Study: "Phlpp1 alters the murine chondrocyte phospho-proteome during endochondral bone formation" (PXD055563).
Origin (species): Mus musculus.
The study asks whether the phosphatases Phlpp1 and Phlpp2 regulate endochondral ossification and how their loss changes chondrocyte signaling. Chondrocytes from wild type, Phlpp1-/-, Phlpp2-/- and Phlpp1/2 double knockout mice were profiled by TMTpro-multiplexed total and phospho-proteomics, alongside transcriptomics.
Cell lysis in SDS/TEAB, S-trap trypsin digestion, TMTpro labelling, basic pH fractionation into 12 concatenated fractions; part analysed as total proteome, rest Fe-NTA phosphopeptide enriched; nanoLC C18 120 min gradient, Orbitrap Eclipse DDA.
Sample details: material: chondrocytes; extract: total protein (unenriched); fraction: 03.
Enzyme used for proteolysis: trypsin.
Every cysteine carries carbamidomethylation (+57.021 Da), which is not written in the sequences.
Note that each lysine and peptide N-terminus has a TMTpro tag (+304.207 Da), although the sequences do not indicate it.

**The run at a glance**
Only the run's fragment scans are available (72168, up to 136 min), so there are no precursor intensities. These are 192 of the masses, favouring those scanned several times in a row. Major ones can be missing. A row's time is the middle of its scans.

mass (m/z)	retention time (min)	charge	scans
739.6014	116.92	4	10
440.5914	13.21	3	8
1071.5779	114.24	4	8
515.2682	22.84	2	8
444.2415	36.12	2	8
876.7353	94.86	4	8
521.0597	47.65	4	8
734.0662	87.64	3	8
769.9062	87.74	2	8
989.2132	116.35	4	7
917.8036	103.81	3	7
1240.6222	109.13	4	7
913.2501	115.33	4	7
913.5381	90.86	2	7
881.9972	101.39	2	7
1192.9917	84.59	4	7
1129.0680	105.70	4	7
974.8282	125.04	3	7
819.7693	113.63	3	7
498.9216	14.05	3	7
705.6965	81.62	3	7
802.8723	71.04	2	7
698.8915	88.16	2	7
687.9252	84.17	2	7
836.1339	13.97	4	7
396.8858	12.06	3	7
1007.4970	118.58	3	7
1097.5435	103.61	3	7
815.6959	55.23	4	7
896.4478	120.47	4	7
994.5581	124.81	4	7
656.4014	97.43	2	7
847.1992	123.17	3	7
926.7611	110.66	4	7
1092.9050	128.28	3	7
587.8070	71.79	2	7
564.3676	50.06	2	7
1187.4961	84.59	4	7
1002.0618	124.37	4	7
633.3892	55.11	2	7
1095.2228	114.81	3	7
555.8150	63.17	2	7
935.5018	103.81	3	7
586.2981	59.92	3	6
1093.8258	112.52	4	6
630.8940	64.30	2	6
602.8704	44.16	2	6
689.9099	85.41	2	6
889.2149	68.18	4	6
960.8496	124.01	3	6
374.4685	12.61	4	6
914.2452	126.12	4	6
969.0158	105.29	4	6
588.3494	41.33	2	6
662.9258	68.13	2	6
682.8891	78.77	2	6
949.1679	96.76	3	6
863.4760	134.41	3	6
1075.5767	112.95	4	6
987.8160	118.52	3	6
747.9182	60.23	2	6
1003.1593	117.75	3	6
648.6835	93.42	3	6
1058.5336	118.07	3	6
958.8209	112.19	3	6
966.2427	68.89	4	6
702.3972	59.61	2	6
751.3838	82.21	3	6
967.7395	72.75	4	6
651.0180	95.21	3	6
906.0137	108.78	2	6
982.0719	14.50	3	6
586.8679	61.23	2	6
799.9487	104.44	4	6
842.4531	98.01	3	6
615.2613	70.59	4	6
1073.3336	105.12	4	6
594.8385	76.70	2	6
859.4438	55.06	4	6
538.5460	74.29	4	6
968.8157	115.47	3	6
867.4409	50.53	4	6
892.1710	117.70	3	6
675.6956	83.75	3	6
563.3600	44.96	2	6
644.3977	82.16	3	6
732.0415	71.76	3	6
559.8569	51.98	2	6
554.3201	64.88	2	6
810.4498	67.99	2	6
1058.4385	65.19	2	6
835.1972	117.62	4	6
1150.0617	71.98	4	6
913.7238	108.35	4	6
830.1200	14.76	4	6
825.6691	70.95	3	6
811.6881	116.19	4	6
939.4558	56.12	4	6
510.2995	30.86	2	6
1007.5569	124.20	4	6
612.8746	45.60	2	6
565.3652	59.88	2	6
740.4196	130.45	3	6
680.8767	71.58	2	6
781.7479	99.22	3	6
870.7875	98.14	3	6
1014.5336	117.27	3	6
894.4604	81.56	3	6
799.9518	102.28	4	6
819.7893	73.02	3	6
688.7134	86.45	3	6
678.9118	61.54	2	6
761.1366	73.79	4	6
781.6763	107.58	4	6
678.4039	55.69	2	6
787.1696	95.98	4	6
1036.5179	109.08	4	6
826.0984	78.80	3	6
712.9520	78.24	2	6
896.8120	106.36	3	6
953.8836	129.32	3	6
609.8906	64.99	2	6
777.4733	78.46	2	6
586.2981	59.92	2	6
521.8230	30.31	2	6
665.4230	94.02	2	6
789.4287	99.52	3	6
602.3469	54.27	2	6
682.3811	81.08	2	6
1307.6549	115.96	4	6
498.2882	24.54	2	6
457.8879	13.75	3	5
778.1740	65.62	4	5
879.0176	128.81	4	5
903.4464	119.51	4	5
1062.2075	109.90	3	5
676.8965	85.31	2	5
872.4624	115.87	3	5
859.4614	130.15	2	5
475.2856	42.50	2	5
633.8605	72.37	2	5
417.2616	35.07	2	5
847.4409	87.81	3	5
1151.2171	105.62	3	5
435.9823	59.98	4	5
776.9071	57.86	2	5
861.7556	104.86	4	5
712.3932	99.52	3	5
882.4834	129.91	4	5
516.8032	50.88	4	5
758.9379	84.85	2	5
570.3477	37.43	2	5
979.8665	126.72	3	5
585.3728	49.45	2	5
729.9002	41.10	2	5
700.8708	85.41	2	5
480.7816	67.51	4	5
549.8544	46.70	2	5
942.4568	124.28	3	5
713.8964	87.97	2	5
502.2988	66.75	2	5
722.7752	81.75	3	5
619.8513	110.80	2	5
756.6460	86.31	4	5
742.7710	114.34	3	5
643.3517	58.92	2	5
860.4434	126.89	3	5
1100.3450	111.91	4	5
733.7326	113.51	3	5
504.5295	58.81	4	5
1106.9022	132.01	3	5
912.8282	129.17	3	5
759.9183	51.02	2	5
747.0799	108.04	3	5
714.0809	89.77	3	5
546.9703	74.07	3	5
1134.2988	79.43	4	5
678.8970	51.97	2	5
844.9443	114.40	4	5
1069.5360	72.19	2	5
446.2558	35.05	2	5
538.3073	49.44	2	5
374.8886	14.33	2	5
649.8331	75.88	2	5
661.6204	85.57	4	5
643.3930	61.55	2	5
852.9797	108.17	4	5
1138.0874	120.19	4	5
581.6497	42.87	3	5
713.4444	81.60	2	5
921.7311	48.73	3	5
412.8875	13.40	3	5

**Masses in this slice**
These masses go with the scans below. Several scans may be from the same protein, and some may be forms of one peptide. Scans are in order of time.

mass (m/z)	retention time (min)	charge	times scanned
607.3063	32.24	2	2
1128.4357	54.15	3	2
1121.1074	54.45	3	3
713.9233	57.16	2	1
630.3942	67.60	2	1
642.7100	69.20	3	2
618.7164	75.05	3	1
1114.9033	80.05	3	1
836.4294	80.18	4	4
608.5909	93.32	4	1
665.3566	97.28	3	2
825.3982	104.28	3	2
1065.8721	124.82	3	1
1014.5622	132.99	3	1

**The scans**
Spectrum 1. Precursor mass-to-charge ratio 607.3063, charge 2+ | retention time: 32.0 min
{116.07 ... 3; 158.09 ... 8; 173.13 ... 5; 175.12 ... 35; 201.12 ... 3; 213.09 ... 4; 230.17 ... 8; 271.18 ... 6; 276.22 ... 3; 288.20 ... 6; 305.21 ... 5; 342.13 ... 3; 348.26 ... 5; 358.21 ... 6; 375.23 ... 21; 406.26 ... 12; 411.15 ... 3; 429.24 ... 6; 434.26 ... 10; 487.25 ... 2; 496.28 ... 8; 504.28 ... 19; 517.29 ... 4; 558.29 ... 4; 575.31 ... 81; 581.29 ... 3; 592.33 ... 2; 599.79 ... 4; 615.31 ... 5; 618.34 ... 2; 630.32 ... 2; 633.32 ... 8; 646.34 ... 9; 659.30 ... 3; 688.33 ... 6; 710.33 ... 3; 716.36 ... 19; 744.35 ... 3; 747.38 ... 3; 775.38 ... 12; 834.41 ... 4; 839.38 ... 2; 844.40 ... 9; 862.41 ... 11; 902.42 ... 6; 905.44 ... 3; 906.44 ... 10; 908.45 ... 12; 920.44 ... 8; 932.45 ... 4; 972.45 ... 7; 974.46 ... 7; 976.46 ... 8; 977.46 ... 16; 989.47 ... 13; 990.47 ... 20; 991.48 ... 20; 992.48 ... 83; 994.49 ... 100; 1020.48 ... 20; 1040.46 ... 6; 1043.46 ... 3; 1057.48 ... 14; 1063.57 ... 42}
What it could be:
1. EM[+15.9949]EESIR [0.99]
Protein: Glucosidase 2 subunit beta (Prkcsh, O08795)
Assignments: 158.09 [y1-NH3], 175.12 [y1], 271.18 [y2-NH3], 288.20 [y2], 305.21 [whole tag], 358.21 [y3-NH3], 375.23 [y3], 406.26 [a1], 434.26 [b1], 487.25 [y4-NH3], 504.28 [y4], 517.29 [b2-CH4SO], 575.31 [parent-CH4SO++], 581.29 [b2], 615.31 [y5-H2O], 633.32 [y5], 646.34 [b3-CH4SO], 710.33 [b3], 716.36 [y6-CH4SO], 775.38 [b4-CH4SO], 839.38 [b4], 862.41 [b5-CH4SO]

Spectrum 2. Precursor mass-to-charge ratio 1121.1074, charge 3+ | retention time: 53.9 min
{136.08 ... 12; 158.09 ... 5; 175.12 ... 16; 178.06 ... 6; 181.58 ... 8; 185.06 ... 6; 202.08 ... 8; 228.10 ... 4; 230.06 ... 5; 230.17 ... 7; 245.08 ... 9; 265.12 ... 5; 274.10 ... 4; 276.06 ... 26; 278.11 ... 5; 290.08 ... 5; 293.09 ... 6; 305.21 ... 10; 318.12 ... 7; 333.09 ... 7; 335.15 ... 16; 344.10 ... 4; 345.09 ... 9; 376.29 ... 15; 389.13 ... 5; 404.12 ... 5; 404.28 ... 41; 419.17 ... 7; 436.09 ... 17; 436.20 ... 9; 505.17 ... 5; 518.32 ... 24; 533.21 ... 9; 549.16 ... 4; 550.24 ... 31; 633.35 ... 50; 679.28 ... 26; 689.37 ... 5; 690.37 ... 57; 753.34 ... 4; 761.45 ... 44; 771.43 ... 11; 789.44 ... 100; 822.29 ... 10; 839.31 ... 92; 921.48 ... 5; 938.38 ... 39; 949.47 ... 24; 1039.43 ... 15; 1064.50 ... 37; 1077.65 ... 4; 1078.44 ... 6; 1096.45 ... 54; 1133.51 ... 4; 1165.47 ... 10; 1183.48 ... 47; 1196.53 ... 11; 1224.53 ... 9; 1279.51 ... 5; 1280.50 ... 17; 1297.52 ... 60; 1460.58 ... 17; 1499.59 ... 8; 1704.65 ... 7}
What it could be:
1. VNDGVCDCCDGTDEYNSGTVCENTCR [0.99]
Protein: Glucosidase 2 subunit beta (Prkcsh, O08795)
Assignments: 136.08 [imm. Y], 158.09 [y1-NH3], 175.12 [y1], 202.08 [NS internal], 245.08 [DE internal], 274.10 [DGT internal], 276.06 [CD internal], 278.11 [YN internal], 290.08 [CE internal], 305.21 [whole tag], 318.12 [y2-NH3], 333.09 [CDG internal], 335.15 [y2], 376.29 [a1], 389.13 [DGTD internal], 404.12 [CEN internal], 404.28 [b1], 419.17 [y3-NH3], 436.09 [CDC internal], 436.20 [y3], 505.17 [CENT internal], 518.32 [b2], 533.21 [y4-NH3], 550.24 [y4], 633.35 [b3], 679.28 [y5], 690.37 [b4], 761.45 [a5], 771.43 [b5-H2O], 789.44 [b5], 822.29 [y6-NH3], 839.31 [y6], 921.48 [a6], 938.38 [y7], 949.47 [b6], 1039.43 [y8], 1064.50 [b7], 1078.44 [y9-H2O], 1096.45 [y9], 1165.47 [y10-H2O], 1183.48 [y10], 1196.53 [a8], 1224.53 [b8], 1279.51 [y11-H2O], 1280.50 [y11-NH3], 1297.52 [y11], 1460.58 [y12], 1499.59 [b10], 1704.65 [y14]

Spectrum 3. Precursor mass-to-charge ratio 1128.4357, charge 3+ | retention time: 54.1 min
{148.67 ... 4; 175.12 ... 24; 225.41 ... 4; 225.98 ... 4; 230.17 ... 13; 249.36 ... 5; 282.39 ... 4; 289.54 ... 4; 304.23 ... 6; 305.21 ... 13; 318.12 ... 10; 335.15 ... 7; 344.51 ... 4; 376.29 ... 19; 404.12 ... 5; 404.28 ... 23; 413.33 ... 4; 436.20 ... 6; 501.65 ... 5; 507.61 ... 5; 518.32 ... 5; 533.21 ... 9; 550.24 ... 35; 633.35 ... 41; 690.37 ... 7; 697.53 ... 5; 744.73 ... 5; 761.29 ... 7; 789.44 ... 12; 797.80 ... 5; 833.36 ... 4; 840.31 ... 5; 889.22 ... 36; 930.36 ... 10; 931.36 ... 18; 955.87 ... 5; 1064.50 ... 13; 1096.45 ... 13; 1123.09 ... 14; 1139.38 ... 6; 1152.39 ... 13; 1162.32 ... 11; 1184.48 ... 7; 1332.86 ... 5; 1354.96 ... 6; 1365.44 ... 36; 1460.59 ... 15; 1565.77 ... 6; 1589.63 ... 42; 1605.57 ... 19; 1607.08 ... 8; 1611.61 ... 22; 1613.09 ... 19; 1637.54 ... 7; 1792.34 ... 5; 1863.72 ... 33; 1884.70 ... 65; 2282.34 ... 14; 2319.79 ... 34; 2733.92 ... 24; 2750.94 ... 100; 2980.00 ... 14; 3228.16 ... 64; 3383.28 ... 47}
Compared with scan 2, the neutral mass is about 21.98 Da heavier. The peaks in common include that scan's b5, b7, y1, y2, y3, y4, y9 and y12.
What it could be:
1. VNDGVCDCCDGTDEYNSGTVCENTCR with a sodium ion in place of a proton (+21.982 Da); the site is not settled [0.90]
Protein: Glucosidase 2 subunit beta (Prkcsh, O08795)
Assignments: 175.12 [y1], 305.21 [whole tag], 318.12 [y2-NH3], 335.15 [y2], 376.29 [a1], 404.12 [CEN internal], 404.28 [b1], 436.20 [y3], 518.32 [b2], 533.21 [y4-NH3], 550.24 [y4], 633.35 [b3], 690.37 [b4], 789.44 [b5], 1064.50 [b7], 1096.45 [y9], 1460.59 [y12], 1589.63 [y13], 2319.79 [y19], 2733.92 [y23-NH3], 2750.94 [y23], 2980.00 [y25], 3383.28 [parent]

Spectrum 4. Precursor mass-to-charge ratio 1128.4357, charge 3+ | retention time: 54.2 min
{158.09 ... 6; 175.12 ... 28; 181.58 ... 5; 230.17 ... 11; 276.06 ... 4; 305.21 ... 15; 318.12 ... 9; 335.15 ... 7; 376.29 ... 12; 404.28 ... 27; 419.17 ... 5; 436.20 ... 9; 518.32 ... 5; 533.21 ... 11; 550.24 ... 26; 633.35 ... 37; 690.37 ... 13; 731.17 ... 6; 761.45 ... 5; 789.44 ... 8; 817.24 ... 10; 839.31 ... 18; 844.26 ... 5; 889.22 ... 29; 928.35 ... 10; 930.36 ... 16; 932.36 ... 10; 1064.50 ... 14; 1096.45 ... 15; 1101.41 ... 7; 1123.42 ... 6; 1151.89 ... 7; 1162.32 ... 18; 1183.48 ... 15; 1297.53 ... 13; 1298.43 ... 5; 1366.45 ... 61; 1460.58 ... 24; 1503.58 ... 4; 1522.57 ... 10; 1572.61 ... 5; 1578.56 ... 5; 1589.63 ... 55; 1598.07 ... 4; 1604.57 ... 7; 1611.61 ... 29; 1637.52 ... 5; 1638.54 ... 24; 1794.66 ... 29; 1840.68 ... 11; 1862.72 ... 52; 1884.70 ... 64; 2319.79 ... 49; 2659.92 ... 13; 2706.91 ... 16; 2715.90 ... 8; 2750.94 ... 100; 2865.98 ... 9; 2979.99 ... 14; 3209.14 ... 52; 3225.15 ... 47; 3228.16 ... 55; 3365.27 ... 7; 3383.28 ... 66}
Same precursor as scan 3 and at about the same time. Shared peaks include scan 3's y3, y4, y9, y12, y13, y19, y23 and y25.
What it could be:
1. VNDGVCDCCDGTDEYNSGTVCENTCR with a sodium ion in place of a proton (+21.982 Da) (unlocalised) [0.90]
Protein: Glucosidase 2 subunit beta (Prkcsh, O08795)
Assignments: 158.09 [y1-NH3], 175.12 [y1], 276.06 [CD internal], 305.21 [whole tag], 318.12 [y2-NH3], 335.15 [y2], 376.29 [a1], 404.28 [b1], 419.17 [y3-NH3], 436.20 [y3], 518.32 [b2], 533.21 [y4-NH3], 550.24 [y4], 633.35 [b3], 690.37 [b4], 761.45 [a5], 789.44 [b5], 839.31 [y6], 1064.50 [b7], 1096.45 [y9], 1151.89 [y19-NH3++], 1183.48 [y10], 1297.53 [y11], 1460.58 [y12], 1572.61 [y13-NH3], 1589.63 [y13], 1794.66 [b13], 1862.72 [y16], 2319.79 [y19], 2750.94 [y23], 2865.98 [y24], 2979.99 [y25], 3383.28 [parent]

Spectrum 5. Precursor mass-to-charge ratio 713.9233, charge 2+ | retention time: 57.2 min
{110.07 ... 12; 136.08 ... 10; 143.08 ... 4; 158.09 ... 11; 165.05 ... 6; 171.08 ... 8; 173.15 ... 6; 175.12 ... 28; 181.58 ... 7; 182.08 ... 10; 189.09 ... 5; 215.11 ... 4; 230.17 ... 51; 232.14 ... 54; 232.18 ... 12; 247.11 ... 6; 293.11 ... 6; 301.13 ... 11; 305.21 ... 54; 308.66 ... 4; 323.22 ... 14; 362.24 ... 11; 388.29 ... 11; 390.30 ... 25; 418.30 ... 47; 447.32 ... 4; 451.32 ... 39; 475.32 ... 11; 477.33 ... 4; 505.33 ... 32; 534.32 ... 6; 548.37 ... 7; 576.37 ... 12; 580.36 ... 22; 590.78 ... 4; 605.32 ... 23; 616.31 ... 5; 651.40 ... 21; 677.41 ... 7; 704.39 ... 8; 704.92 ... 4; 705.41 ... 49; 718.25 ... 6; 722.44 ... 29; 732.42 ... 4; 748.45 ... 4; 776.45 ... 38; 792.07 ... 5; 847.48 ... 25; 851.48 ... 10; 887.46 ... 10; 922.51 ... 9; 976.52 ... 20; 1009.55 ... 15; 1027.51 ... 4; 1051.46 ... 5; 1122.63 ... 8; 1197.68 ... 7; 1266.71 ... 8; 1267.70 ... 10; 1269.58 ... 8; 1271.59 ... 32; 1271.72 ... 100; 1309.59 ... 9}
What it could be:
1. LSAEAAEK [0.99]
Protein: DNA replication licensing factor MCM5 (Mcm5, P49718)
Assignments: 305.21 [whole tag], 390.30 [a1], 418.30 [b1], 451.32 [y1], 477.33 [a2], 505.33 [b2], 548.37 [a3], 576.37 [b3], 580.36 [y2], 651.40 [y3], 677.41 [a4], 704.92 [parent-H2O++], 705.41 [b4], 722.44 [y4], 748.45 [a5], 776.45 [b5], 847.48 [b6], 851.48 [y5], 922.51 [y6], 976.52 [b7], 1009.55 [y7]

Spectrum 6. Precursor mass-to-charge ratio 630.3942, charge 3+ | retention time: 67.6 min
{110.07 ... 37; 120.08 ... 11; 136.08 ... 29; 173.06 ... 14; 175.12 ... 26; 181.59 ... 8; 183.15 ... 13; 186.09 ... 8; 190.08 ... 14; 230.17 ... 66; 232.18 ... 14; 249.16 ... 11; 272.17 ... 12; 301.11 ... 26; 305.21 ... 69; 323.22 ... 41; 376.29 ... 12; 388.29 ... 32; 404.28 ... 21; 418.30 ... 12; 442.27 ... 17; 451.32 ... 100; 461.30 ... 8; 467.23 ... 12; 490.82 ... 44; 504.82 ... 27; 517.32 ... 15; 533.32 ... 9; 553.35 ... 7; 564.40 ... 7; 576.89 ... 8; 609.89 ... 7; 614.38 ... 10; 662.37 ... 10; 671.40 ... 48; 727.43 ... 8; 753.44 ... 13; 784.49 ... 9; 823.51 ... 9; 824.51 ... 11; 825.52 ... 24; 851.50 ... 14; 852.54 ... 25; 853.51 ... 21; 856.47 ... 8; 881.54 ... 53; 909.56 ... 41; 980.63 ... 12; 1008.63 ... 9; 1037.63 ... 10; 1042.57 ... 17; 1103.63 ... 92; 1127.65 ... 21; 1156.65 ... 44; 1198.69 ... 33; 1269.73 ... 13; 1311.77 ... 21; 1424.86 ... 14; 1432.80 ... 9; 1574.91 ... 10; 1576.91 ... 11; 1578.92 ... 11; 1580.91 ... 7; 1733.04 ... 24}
What it could be:
1. KDGVPIGYK [0.99]
Protein: Peptidyl-prolyl cis-trans isomerase H (Ppih, Q9D868)
Assignments: 136.08 [imm. Y], 305.21 [whole tag], 451.32 [y1], 504.82 [b4++], 553.35 [b5++], 609.89 [b6++], 614.38 [y2], 671.40 [y3], 784.49 [y4], 852.54 [b2], 881.54 [y5], 909.56 [b3], 980.63 [a4], 1008.63 [b4], 1037.63 [y7]

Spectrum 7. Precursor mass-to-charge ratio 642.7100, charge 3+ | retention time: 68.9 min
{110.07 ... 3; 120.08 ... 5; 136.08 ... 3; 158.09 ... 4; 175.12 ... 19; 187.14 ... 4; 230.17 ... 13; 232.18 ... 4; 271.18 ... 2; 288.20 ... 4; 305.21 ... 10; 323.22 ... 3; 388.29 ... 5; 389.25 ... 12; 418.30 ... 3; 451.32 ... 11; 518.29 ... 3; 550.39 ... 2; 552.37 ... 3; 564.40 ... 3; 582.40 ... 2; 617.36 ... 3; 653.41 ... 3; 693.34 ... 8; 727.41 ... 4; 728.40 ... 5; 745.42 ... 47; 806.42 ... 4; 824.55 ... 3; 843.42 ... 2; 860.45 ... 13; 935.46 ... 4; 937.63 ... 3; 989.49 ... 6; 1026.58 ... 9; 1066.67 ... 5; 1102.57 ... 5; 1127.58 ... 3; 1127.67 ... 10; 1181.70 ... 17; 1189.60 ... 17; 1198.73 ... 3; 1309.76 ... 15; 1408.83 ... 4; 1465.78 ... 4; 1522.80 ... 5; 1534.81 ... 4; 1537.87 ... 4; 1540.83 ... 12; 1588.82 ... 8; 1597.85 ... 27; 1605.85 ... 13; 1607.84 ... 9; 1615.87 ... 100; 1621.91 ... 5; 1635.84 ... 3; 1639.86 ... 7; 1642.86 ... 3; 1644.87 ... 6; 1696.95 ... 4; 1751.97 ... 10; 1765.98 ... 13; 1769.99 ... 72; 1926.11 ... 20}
What it could be:
1. KSLEDQVETLR [0.99]
Protein: Glucosidase 2 subunit beta (Prkcsh, O08795)
Assignments: 158.09 [y1-NH3], 175.12 [y1], 271.18 [y2-NH3], 288.20 [y2], 305.21 [whole tag], 389.25 [y3], 518.29 [y4], 617.36 [y5], 727.41 [y6-H2O], 728.40 [y6-NH3], 745.42 [y6], 824.55 [b2], 843.42 [y7-NH3], 860.45 [y7], 937.63 [b3], 989.49 [y8], 1066.67 [b4], 1102.57 [y9], 1181.70 [b5], 1189.60 [y10], 1309.76 [b6], 1408.83 [b7], 1537.87 [b8], 1926.11 [parent]

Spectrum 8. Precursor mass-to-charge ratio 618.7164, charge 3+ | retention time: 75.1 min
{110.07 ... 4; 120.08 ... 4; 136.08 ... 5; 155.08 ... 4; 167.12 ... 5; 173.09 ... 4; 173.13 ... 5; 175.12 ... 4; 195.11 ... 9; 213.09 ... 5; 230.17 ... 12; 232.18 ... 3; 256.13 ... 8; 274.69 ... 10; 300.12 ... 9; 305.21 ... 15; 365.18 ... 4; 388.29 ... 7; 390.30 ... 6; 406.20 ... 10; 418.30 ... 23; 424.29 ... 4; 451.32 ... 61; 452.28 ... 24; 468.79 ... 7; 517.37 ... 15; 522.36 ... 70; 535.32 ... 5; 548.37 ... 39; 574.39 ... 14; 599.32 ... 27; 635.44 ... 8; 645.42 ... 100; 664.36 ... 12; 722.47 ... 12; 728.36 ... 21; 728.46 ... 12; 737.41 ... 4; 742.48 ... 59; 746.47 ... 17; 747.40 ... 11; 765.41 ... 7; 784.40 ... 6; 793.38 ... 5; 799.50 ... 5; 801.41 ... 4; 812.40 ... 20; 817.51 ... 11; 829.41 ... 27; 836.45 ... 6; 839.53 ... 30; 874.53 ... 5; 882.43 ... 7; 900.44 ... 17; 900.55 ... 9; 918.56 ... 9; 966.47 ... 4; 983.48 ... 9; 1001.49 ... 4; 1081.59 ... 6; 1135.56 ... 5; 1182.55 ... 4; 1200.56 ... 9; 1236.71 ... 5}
What it could be:
1. LVGATATPPPPPK [0.99]
Protein: UAP56-interacting factor (Fyttd1, Q91Z49)
Assignments: 155.08 [AT-H2O internal], 167.12 [PP-CO internal], 173.09 [AT internal], 195.11 [PP internal], 274.69 [y2++], 305.21 [whole tag], 390.30 [a1], 418.30 [b1], 451.32 [y1], 468.79 [y6++], 517.37 [b2], 548.37 [y2], 574.39 [b3], 645.42 [b4], 728.46 [b5-H2O], 742.48 [y4], 746.47 [b5], 799.50 [b6-H2O], 817.51 [b6], 839.53 [y5], 900.55 [b7-H2O], 918.56 [b7]

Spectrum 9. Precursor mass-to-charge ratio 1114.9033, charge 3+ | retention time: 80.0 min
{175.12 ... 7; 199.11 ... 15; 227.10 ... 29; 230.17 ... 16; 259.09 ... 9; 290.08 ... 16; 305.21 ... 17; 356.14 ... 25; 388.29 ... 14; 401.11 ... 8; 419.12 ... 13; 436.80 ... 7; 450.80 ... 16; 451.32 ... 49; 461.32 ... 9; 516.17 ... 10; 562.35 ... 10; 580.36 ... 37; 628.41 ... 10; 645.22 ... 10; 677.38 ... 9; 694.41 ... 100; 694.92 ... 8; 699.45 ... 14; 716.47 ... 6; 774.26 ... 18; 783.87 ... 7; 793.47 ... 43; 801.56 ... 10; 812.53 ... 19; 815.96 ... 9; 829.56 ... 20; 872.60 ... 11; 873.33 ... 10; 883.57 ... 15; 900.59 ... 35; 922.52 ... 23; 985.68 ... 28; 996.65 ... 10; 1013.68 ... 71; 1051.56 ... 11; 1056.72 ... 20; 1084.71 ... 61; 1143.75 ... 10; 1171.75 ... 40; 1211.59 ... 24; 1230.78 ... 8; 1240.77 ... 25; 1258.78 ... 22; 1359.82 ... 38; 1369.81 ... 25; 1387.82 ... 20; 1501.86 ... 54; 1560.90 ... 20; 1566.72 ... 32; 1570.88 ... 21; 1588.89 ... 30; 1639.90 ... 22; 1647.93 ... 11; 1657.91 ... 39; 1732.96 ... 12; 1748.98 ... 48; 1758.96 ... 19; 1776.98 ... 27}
What it could be:
1. RLAALALASSENSSTPEECEEVNEK [0.99]
Protein: Nucleolar protein 56 (Nop56, Q9D6Z1)
Assignments: 199.11 [TP internal], 227.10 [PE internal], 259.09 [EE internal], 290.08 [EC internal], 305.21 [whole tag], 356.14 [PEE internal], 401.11 [EEC-H2O internal], 419.12 [EEC internal], 450.80 [b6++], 451.32 [y1], 461.32 [b1], 516.17 [PEEC internal], 562.35 [y2-H2O], 580.36 [y2], 628.41 [b3-NH3], 645.22 [PEECE internal], 677.38 [y3-NH3], 694.41 [y3], 699.45 [b4-NH3], 716.47 [b4], 774.26 [PEECEE internal], 783.87 [y10++], 793.47 [y4], 801.56 [a5], 812.53 [b5-NH3], 829.56 [b5], 872.60 [a6], 883.57 [b6-NH3], 900.59 [b6], 922.52 [y5], 985.68 [a7], 996.65 [b7-NH3], 1013.68 [b7], 1051.56 [y6], 1056.72 [a8], 1084.71 [b8], 1143.75 [a9], 1171.75 [b9], 1211.59 [y7], 1230.78 [a10], 1240.77 [b10-H2O], 1258.78 [b10], 1359.82 [a11], 1369.81 [b11-H2O], 1387.82 [b11], 1501.86 [b12], 1560.90 [a13], 1566.72 [y10], 1570.88 [b13-H2O], 1588.89 [b13], 1657.91 [b14-H2O], 1748.98 [a15], 1758.96 [b15-H2O], 1776.98 [b15]

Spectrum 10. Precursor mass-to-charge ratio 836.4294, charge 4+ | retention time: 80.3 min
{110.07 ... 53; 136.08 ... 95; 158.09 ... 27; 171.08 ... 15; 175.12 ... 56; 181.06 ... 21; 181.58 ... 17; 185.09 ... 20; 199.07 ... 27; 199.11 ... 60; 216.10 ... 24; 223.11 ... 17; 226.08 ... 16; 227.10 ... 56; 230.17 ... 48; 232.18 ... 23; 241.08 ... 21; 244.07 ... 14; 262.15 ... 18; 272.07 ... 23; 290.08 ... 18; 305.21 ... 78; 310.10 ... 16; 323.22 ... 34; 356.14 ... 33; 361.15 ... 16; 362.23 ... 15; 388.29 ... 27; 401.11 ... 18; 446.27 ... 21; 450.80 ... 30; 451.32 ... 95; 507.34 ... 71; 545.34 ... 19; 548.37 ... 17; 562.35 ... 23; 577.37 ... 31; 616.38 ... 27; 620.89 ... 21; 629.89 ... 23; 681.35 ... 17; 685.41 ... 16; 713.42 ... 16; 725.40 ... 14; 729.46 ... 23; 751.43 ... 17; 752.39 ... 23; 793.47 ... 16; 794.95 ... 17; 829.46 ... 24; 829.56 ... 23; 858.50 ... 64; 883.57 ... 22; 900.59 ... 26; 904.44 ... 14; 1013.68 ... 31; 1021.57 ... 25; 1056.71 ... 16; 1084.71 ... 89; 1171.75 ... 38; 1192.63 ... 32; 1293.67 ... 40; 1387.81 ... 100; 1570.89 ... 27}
The same neutral mass as scan 9, in a different charge state and at about the same time. The peaks in common include scan 9's b6, b6++, b7, b8, b9, b11, y1 and y4.
What it could be:
1. RLAALALASSENSSTPEECEEVNEK [0.99]
Protein: Nucleolar protein 56 (Nop56, Q9D6Z1)
Assignments: 305.21 [whole tag], 323.22 [b3++], 356.14 [PEE internal], 450.80 [b6++], 451.32 [y1], 507.34 [b7++], 562.35 [y2-H2O], 577.37 [b9-H2O++], 620.89 [b10-H2O++], 629.89 [b10++], 685.41 [b11-H2O++], 751.43 [b12++], 793.47 [y4], 794.95 [b13++], 829.46 [b14-H2O++], 829.56 [b5], 883.57 [b6-NH3], 900.59 [b6], 1013.68 [b7], 1056.71 [a8], 1084.71 [b8], 1171.75 [b9], 1387.81 [b11], 1570.89 [b13-H2O]

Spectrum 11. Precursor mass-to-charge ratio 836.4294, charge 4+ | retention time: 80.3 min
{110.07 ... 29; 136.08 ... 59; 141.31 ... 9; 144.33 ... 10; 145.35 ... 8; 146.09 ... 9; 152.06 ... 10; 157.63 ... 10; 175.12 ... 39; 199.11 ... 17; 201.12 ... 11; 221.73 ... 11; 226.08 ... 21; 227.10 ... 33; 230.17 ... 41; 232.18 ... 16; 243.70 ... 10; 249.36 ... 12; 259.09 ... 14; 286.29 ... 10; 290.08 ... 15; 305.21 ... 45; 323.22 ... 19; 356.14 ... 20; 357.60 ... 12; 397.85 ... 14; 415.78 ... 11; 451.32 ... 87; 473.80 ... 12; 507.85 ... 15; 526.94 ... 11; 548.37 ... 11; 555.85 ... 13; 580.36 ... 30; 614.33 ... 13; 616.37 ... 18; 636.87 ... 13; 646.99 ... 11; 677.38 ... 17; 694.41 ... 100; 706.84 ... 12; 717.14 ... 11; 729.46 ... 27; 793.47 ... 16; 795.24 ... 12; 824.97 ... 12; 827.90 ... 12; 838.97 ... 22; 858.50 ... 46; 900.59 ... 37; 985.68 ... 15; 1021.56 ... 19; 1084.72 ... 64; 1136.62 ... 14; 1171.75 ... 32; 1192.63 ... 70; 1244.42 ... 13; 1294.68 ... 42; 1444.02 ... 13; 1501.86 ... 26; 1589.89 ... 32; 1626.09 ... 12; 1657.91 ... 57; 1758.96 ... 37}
The same precursor as scan 10 and at about the same time. Recurring here: scan 10's b3++, b6, b8, b9, y1 and y4.
What it could be:
1. RLAALALASSENSSTPEECEEVNEK [0.90]
Protein: Nucleolar protein 56 (Nop56, Q9D6Z1)
Assignments: 305.21 [whole tag], 323.22 [b3++], 356.14 [PEE internal], 451.32 [y1], 580.36 [y2], 677.38 [y3-NH3], 694.41 [y3], 793.47 [y4], 900.59 [b6], 1084.72 [b8], 1171.75 [b9], 1501.86 [b12], 1657.91 [b14-H2O], 1758.96 [b15-H2O]

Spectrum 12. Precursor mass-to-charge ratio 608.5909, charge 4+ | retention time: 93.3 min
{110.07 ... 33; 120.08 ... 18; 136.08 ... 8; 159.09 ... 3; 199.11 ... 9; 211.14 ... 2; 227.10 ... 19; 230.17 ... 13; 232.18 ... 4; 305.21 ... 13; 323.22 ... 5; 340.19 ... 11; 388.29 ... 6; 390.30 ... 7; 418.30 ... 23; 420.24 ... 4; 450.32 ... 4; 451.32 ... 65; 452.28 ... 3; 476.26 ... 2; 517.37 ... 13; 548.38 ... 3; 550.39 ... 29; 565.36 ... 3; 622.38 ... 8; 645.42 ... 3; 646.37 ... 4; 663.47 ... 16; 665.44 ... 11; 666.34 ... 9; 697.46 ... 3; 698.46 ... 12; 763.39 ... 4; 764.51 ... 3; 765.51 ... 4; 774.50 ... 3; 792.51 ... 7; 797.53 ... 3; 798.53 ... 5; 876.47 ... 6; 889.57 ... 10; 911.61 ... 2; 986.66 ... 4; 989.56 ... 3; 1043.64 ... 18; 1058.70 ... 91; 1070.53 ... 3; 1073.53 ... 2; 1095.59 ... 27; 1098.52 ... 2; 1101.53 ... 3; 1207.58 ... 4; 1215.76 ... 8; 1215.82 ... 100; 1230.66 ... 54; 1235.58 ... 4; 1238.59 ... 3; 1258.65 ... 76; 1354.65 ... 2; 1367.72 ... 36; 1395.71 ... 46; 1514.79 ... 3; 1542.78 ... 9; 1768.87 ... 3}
What it could be:
1. VREWYGYHFPELVK [0.99]
Protein: Nucleolar protein 56 (Nop56, Q9D6Z1)
Assignments: 110.07 [imm. H], 120.08 [imm. F], 136.08 [imm. Y], 159.09 [imm. W], 305.21 [whole tag], 340.19 [PEL internal], 451.32 [y1], 550.39 [y2], 663.47 [y3], 774.50 [y4-H2O], 792.51 [y4], 889.57 [y5], 1095.59 [b6], 1230.66 [a7], 1258.65 [b7], 1367.72 [a8], 1395.71 [b8], 1514.79 [a9], 1542.78 [b9], 1768.87 [b11]

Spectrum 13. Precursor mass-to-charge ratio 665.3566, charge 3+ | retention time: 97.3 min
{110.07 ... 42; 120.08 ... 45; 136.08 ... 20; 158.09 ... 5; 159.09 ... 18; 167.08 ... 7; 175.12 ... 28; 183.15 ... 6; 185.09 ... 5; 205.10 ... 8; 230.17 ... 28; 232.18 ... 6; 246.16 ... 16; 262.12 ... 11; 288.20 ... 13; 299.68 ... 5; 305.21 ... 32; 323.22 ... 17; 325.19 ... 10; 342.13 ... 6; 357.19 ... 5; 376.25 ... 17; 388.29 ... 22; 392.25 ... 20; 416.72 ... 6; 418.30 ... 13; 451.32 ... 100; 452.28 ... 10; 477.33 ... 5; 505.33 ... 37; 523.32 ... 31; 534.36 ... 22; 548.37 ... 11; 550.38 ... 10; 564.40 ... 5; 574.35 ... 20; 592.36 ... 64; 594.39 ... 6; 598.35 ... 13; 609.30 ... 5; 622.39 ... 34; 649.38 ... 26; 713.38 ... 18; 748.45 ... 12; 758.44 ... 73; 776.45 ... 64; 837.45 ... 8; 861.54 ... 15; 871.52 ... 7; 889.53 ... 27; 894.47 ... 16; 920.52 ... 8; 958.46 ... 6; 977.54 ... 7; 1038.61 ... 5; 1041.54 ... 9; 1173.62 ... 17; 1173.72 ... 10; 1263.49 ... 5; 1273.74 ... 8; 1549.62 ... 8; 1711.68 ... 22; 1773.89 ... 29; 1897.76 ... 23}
What it could be:
1. SISPSIFGGMDM[+15.9949]K [0.99]
Protein: DNA replication licensing factor MCM5 (Mcm5, P49718)
Assignments: 120.08 [imm. F], 167.08 [SP-H2O internal], 185.09 [SP internal], 205.10 [FG internal], 262.12 [FGG internal], 299.68 [y2++], 305.21 [whole tag], 325.19 [y3-CH4SO++], 357.19 [y3++], 392.25 [b1], 451.32 [y1], 477.33 [a2], 505.33 [b2], 534.36 [y2-CH4SO], 574.35 [b3-H2O], 592.36 [b3], 598.35 [y2], 649.38 [y3-CH4SO], 713.38 [y3], 748.45 [a5], 758.44 [b5-H2O], 776.45 [b5], 837.45 [y5-CH4SO], 861.54 [a6], 871.52 [b6-H2O], 889.53 [b6], 894.47 [y6-CH4SO], 958.46 [y6], 1041.54 [y7-CH4SO]

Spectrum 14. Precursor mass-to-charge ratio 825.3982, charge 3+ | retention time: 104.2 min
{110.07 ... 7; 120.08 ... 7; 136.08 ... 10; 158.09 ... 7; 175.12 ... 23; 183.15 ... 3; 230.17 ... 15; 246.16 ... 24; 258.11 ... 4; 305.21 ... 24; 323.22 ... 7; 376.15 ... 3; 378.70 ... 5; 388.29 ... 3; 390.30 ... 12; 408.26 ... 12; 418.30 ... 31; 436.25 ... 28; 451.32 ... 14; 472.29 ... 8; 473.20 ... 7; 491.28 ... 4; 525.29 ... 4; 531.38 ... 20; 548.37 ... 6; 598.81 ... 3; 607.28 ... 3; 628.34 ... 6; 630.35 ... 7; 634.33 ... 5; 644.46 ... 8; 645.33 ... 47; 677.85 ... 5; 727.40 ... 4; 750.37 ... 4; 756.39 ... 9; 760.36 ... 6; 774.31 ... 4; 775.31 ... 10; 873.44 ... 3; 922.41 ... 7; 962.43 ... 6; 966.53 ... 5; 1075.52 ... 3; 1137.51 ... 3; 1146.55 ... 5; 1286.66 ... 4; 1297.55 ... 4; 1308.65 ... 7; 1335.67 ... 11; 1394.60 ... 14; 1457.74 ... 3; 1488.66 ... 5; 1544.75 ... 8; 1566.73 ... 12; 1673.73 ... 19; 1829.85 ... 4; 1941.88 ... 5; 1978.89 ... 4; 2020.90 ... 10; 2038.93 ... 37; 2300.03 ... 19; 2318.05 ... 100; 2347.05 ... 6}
What it could be:
1. MPPYDEETQAIIDAAQEAR, carrying a sodium ion in place of a proton (+21.982 Da) at an undetermined site [0.90]
Protein: Glucosidase 2 subunit beta (Prkcsh, O08795)
Assignments: 136.08 [imm. Y], 158.09 [y1-NH3], 175.12 [y1], 246.16 [y2], 258.11 [DAA internal], 305.21 [whole tag], 376.15 [PYD internal], 408.26 [a1], 436.25 [b1], 473.20 [PPYD internal], 645.33 [y6], 760.36 [y7], 873.44 [y8], 962.43 [y17-H2O++], 1286.66 [y12], 1488.66 [b10], 1566.73 [y14], 1829.85 [b13], 1941.88 [y17], 2020.90 [y18-H2O], 2038.93 [y18]

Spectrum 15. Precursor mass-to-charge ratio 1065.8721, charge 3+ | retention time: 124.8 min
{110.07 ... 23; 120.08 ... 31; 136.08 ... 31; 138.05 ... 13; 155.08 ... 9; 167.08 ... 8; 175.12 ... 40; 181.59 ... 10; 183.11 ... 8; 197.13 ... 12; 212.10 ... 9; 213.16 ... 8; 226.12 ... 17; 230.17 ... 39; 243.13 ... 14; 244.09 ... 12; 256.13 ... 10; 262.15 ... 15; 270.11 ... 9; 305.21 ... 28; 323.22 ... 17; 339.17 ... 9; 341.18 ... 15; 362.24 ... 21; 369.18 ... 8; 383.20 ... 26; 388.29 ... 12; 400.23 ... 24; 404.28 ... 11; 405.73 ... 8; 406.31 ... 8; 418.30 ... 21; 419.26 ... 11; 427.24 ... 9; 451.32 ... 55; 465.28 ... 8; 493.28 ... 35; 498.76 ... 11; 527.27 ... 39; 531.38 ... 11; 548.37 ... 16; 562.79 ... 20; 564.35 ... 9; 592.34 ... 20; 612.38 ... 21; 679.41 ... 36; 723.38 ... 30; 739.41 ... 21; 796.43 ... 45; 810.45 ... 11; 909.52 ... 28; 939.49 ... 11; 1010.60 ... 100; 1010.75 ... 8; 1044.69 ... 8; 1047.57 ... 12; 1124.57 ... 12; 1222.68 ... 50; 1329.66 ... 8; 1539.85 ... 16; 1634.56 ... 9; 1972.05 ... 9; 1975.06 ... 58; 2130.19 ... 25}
What it could be:
1. NFIMEGGAMVLADGGVVCIDEFDK [0.90]
Protein: DNA replication licensing factor MCM5 (Mcm5, P49718)
Assignments: 120.08 [imm. F], 305.21 [whole tag], 419.26 [b1], 451.32 [y1], 527.27 [y6-NH3++], 679.41 [b3], 810.45 [b4], 939.49 [b5], 1124.57 [b8], 1329.66 [y8]

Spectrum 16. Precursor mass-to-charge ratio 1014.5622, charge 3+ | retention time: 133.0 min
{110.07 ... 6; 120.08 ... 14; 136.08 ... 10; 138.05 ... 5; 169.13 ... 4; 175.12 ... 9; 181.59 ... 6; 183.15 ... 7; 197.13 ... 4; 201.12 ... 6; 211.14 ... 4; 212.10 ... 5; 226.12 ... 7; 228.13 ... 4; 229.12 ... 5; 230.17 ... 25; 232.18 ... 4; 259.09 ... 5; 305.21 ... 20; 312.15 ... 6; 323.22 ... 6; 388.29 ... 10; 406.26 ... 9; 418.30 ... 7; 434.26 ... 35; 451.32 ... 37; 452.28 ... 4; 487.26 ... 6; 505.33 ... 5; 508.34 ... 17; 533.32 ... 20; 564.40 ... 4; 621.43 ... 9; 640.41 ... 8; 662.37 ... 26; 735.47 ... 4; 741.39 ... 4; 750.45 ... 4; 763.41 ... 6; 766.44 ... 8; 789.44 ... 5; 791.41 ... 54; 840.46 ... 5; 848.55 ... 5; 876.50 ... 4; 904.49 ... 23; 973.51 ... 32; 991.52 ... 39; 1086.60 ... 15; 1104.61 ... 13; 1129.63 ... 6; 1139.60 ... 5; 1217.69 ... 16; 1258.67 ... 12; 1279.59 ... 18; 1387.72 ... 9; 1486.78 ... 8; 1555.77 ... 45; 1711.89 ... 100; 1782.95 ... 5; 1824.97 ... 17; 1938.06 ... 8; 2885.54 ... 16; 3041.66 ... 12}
What it could be:
1. EVEEISLLLPQVEECVLNLGK with a sodium ion in place of a proton (+21.982 Da) (unlocalised) [0.90]
Protein: Nucleolar protein 56 (Nop56, Q9D6Z1)
Assignments: 183.15 [LP-CO internal], 201.12 [IS internal], 211.14 [LP internal], 226.12 [PQ internal], 228.13 [QV internal], 229.12 [VE internal], 259.09 [EE internal], 305.21 [whole tag], 406.26 [a1], 434.26 [b1], 451.32 [y1], 505.33 [a2], 508.34 [y2], 533.32 [b2], 621.43 [y3], 662.37 [b3], 735.47 [y4], 763.41 [a4], 791.41 [b4], 848.55 [y5], 876.50 [a5], 904.49 [b5], 973.51 [b6-H2O], 991.52 [b6], 1086.60 [b7-H2O], 1104.61 [b7], 1217.69 [b8], 1258.67 [y8], 1387.72 [y9], 1486.78 [y10], 1711.89 [y12], 1824.97 [y13], 1938.06 [y14], 3041.66 [parent]

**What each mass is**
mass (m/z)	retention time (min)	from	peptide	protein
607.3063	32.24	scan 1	EM[+15.9949]EESIR	Prkcsh
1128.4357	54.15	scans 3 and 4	VNDGVCDCCDGTDEYNSGTVCENTCR, carrying a sodium ion in place of a proton (+21.982 Da) at an undetermined site	Prkcsh
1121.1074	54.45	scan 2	VNDGVCDCCDGTDEYNSGTVCENTCR	Prkcsh
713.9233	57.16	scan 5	LSAEAAEK	Mcm5
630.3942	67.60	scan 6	KDGVPIGYK	Ppih
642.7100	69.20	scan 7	KSLEDQVETLR	Prkcsh
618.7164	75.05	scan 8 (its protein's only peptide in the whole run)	LVGATATPPPPPK	Fyttd1 (rests on one peptide)
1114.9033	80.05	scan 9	RLAALALASSENSSTPEECEEVNEK	Nop56
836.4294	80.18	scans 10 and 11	RLAALALASSENSSTPEECEEVNEK	Nop56
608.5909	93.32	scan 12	VREWYGYHFPELVK	Nop56
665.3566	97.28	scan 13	SISPSIFGGMDM[+15.9949]K	Mcm5
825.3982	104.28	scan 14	MPPYDEETQAIIDAAQEAR with a sodium ion in place of a proton (+21.982 Da) (unlocalised)	Prkcsh
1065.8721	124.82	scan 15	NFIMEGGAMVLADGGVVCIDEFDK	Mcm5
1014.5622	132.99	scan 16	EVEEISLLLPQVEECVLNLGK with a sodium ion in place of a proton (+21.982 Da); the site is not settled	Nop56

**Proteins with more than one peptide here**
- Scans 1, 2, 3, 4, 7 and 14: 4 peptides of Glucosidase 2 subunit beta (Prkcsh, O08795). These scans cover residues 92-117, 167-177, 349-367 and 379-385 of its 521 residues.
- Scans 5, 13 and 15: 3 peptides of DNA replication licensing factor MCM5 (Mcm5, P49718). These scans cover residues 338-350, 426-449 and 574-581 of its 734 residues.
- Scans 9, 10, 11, 12 and 16: 3 peptides of Nucleolar protein 56 (Nop56, Q9D6Z1). These scans cover residues 21-41, 189-202 and 453-477 of its 580 residues.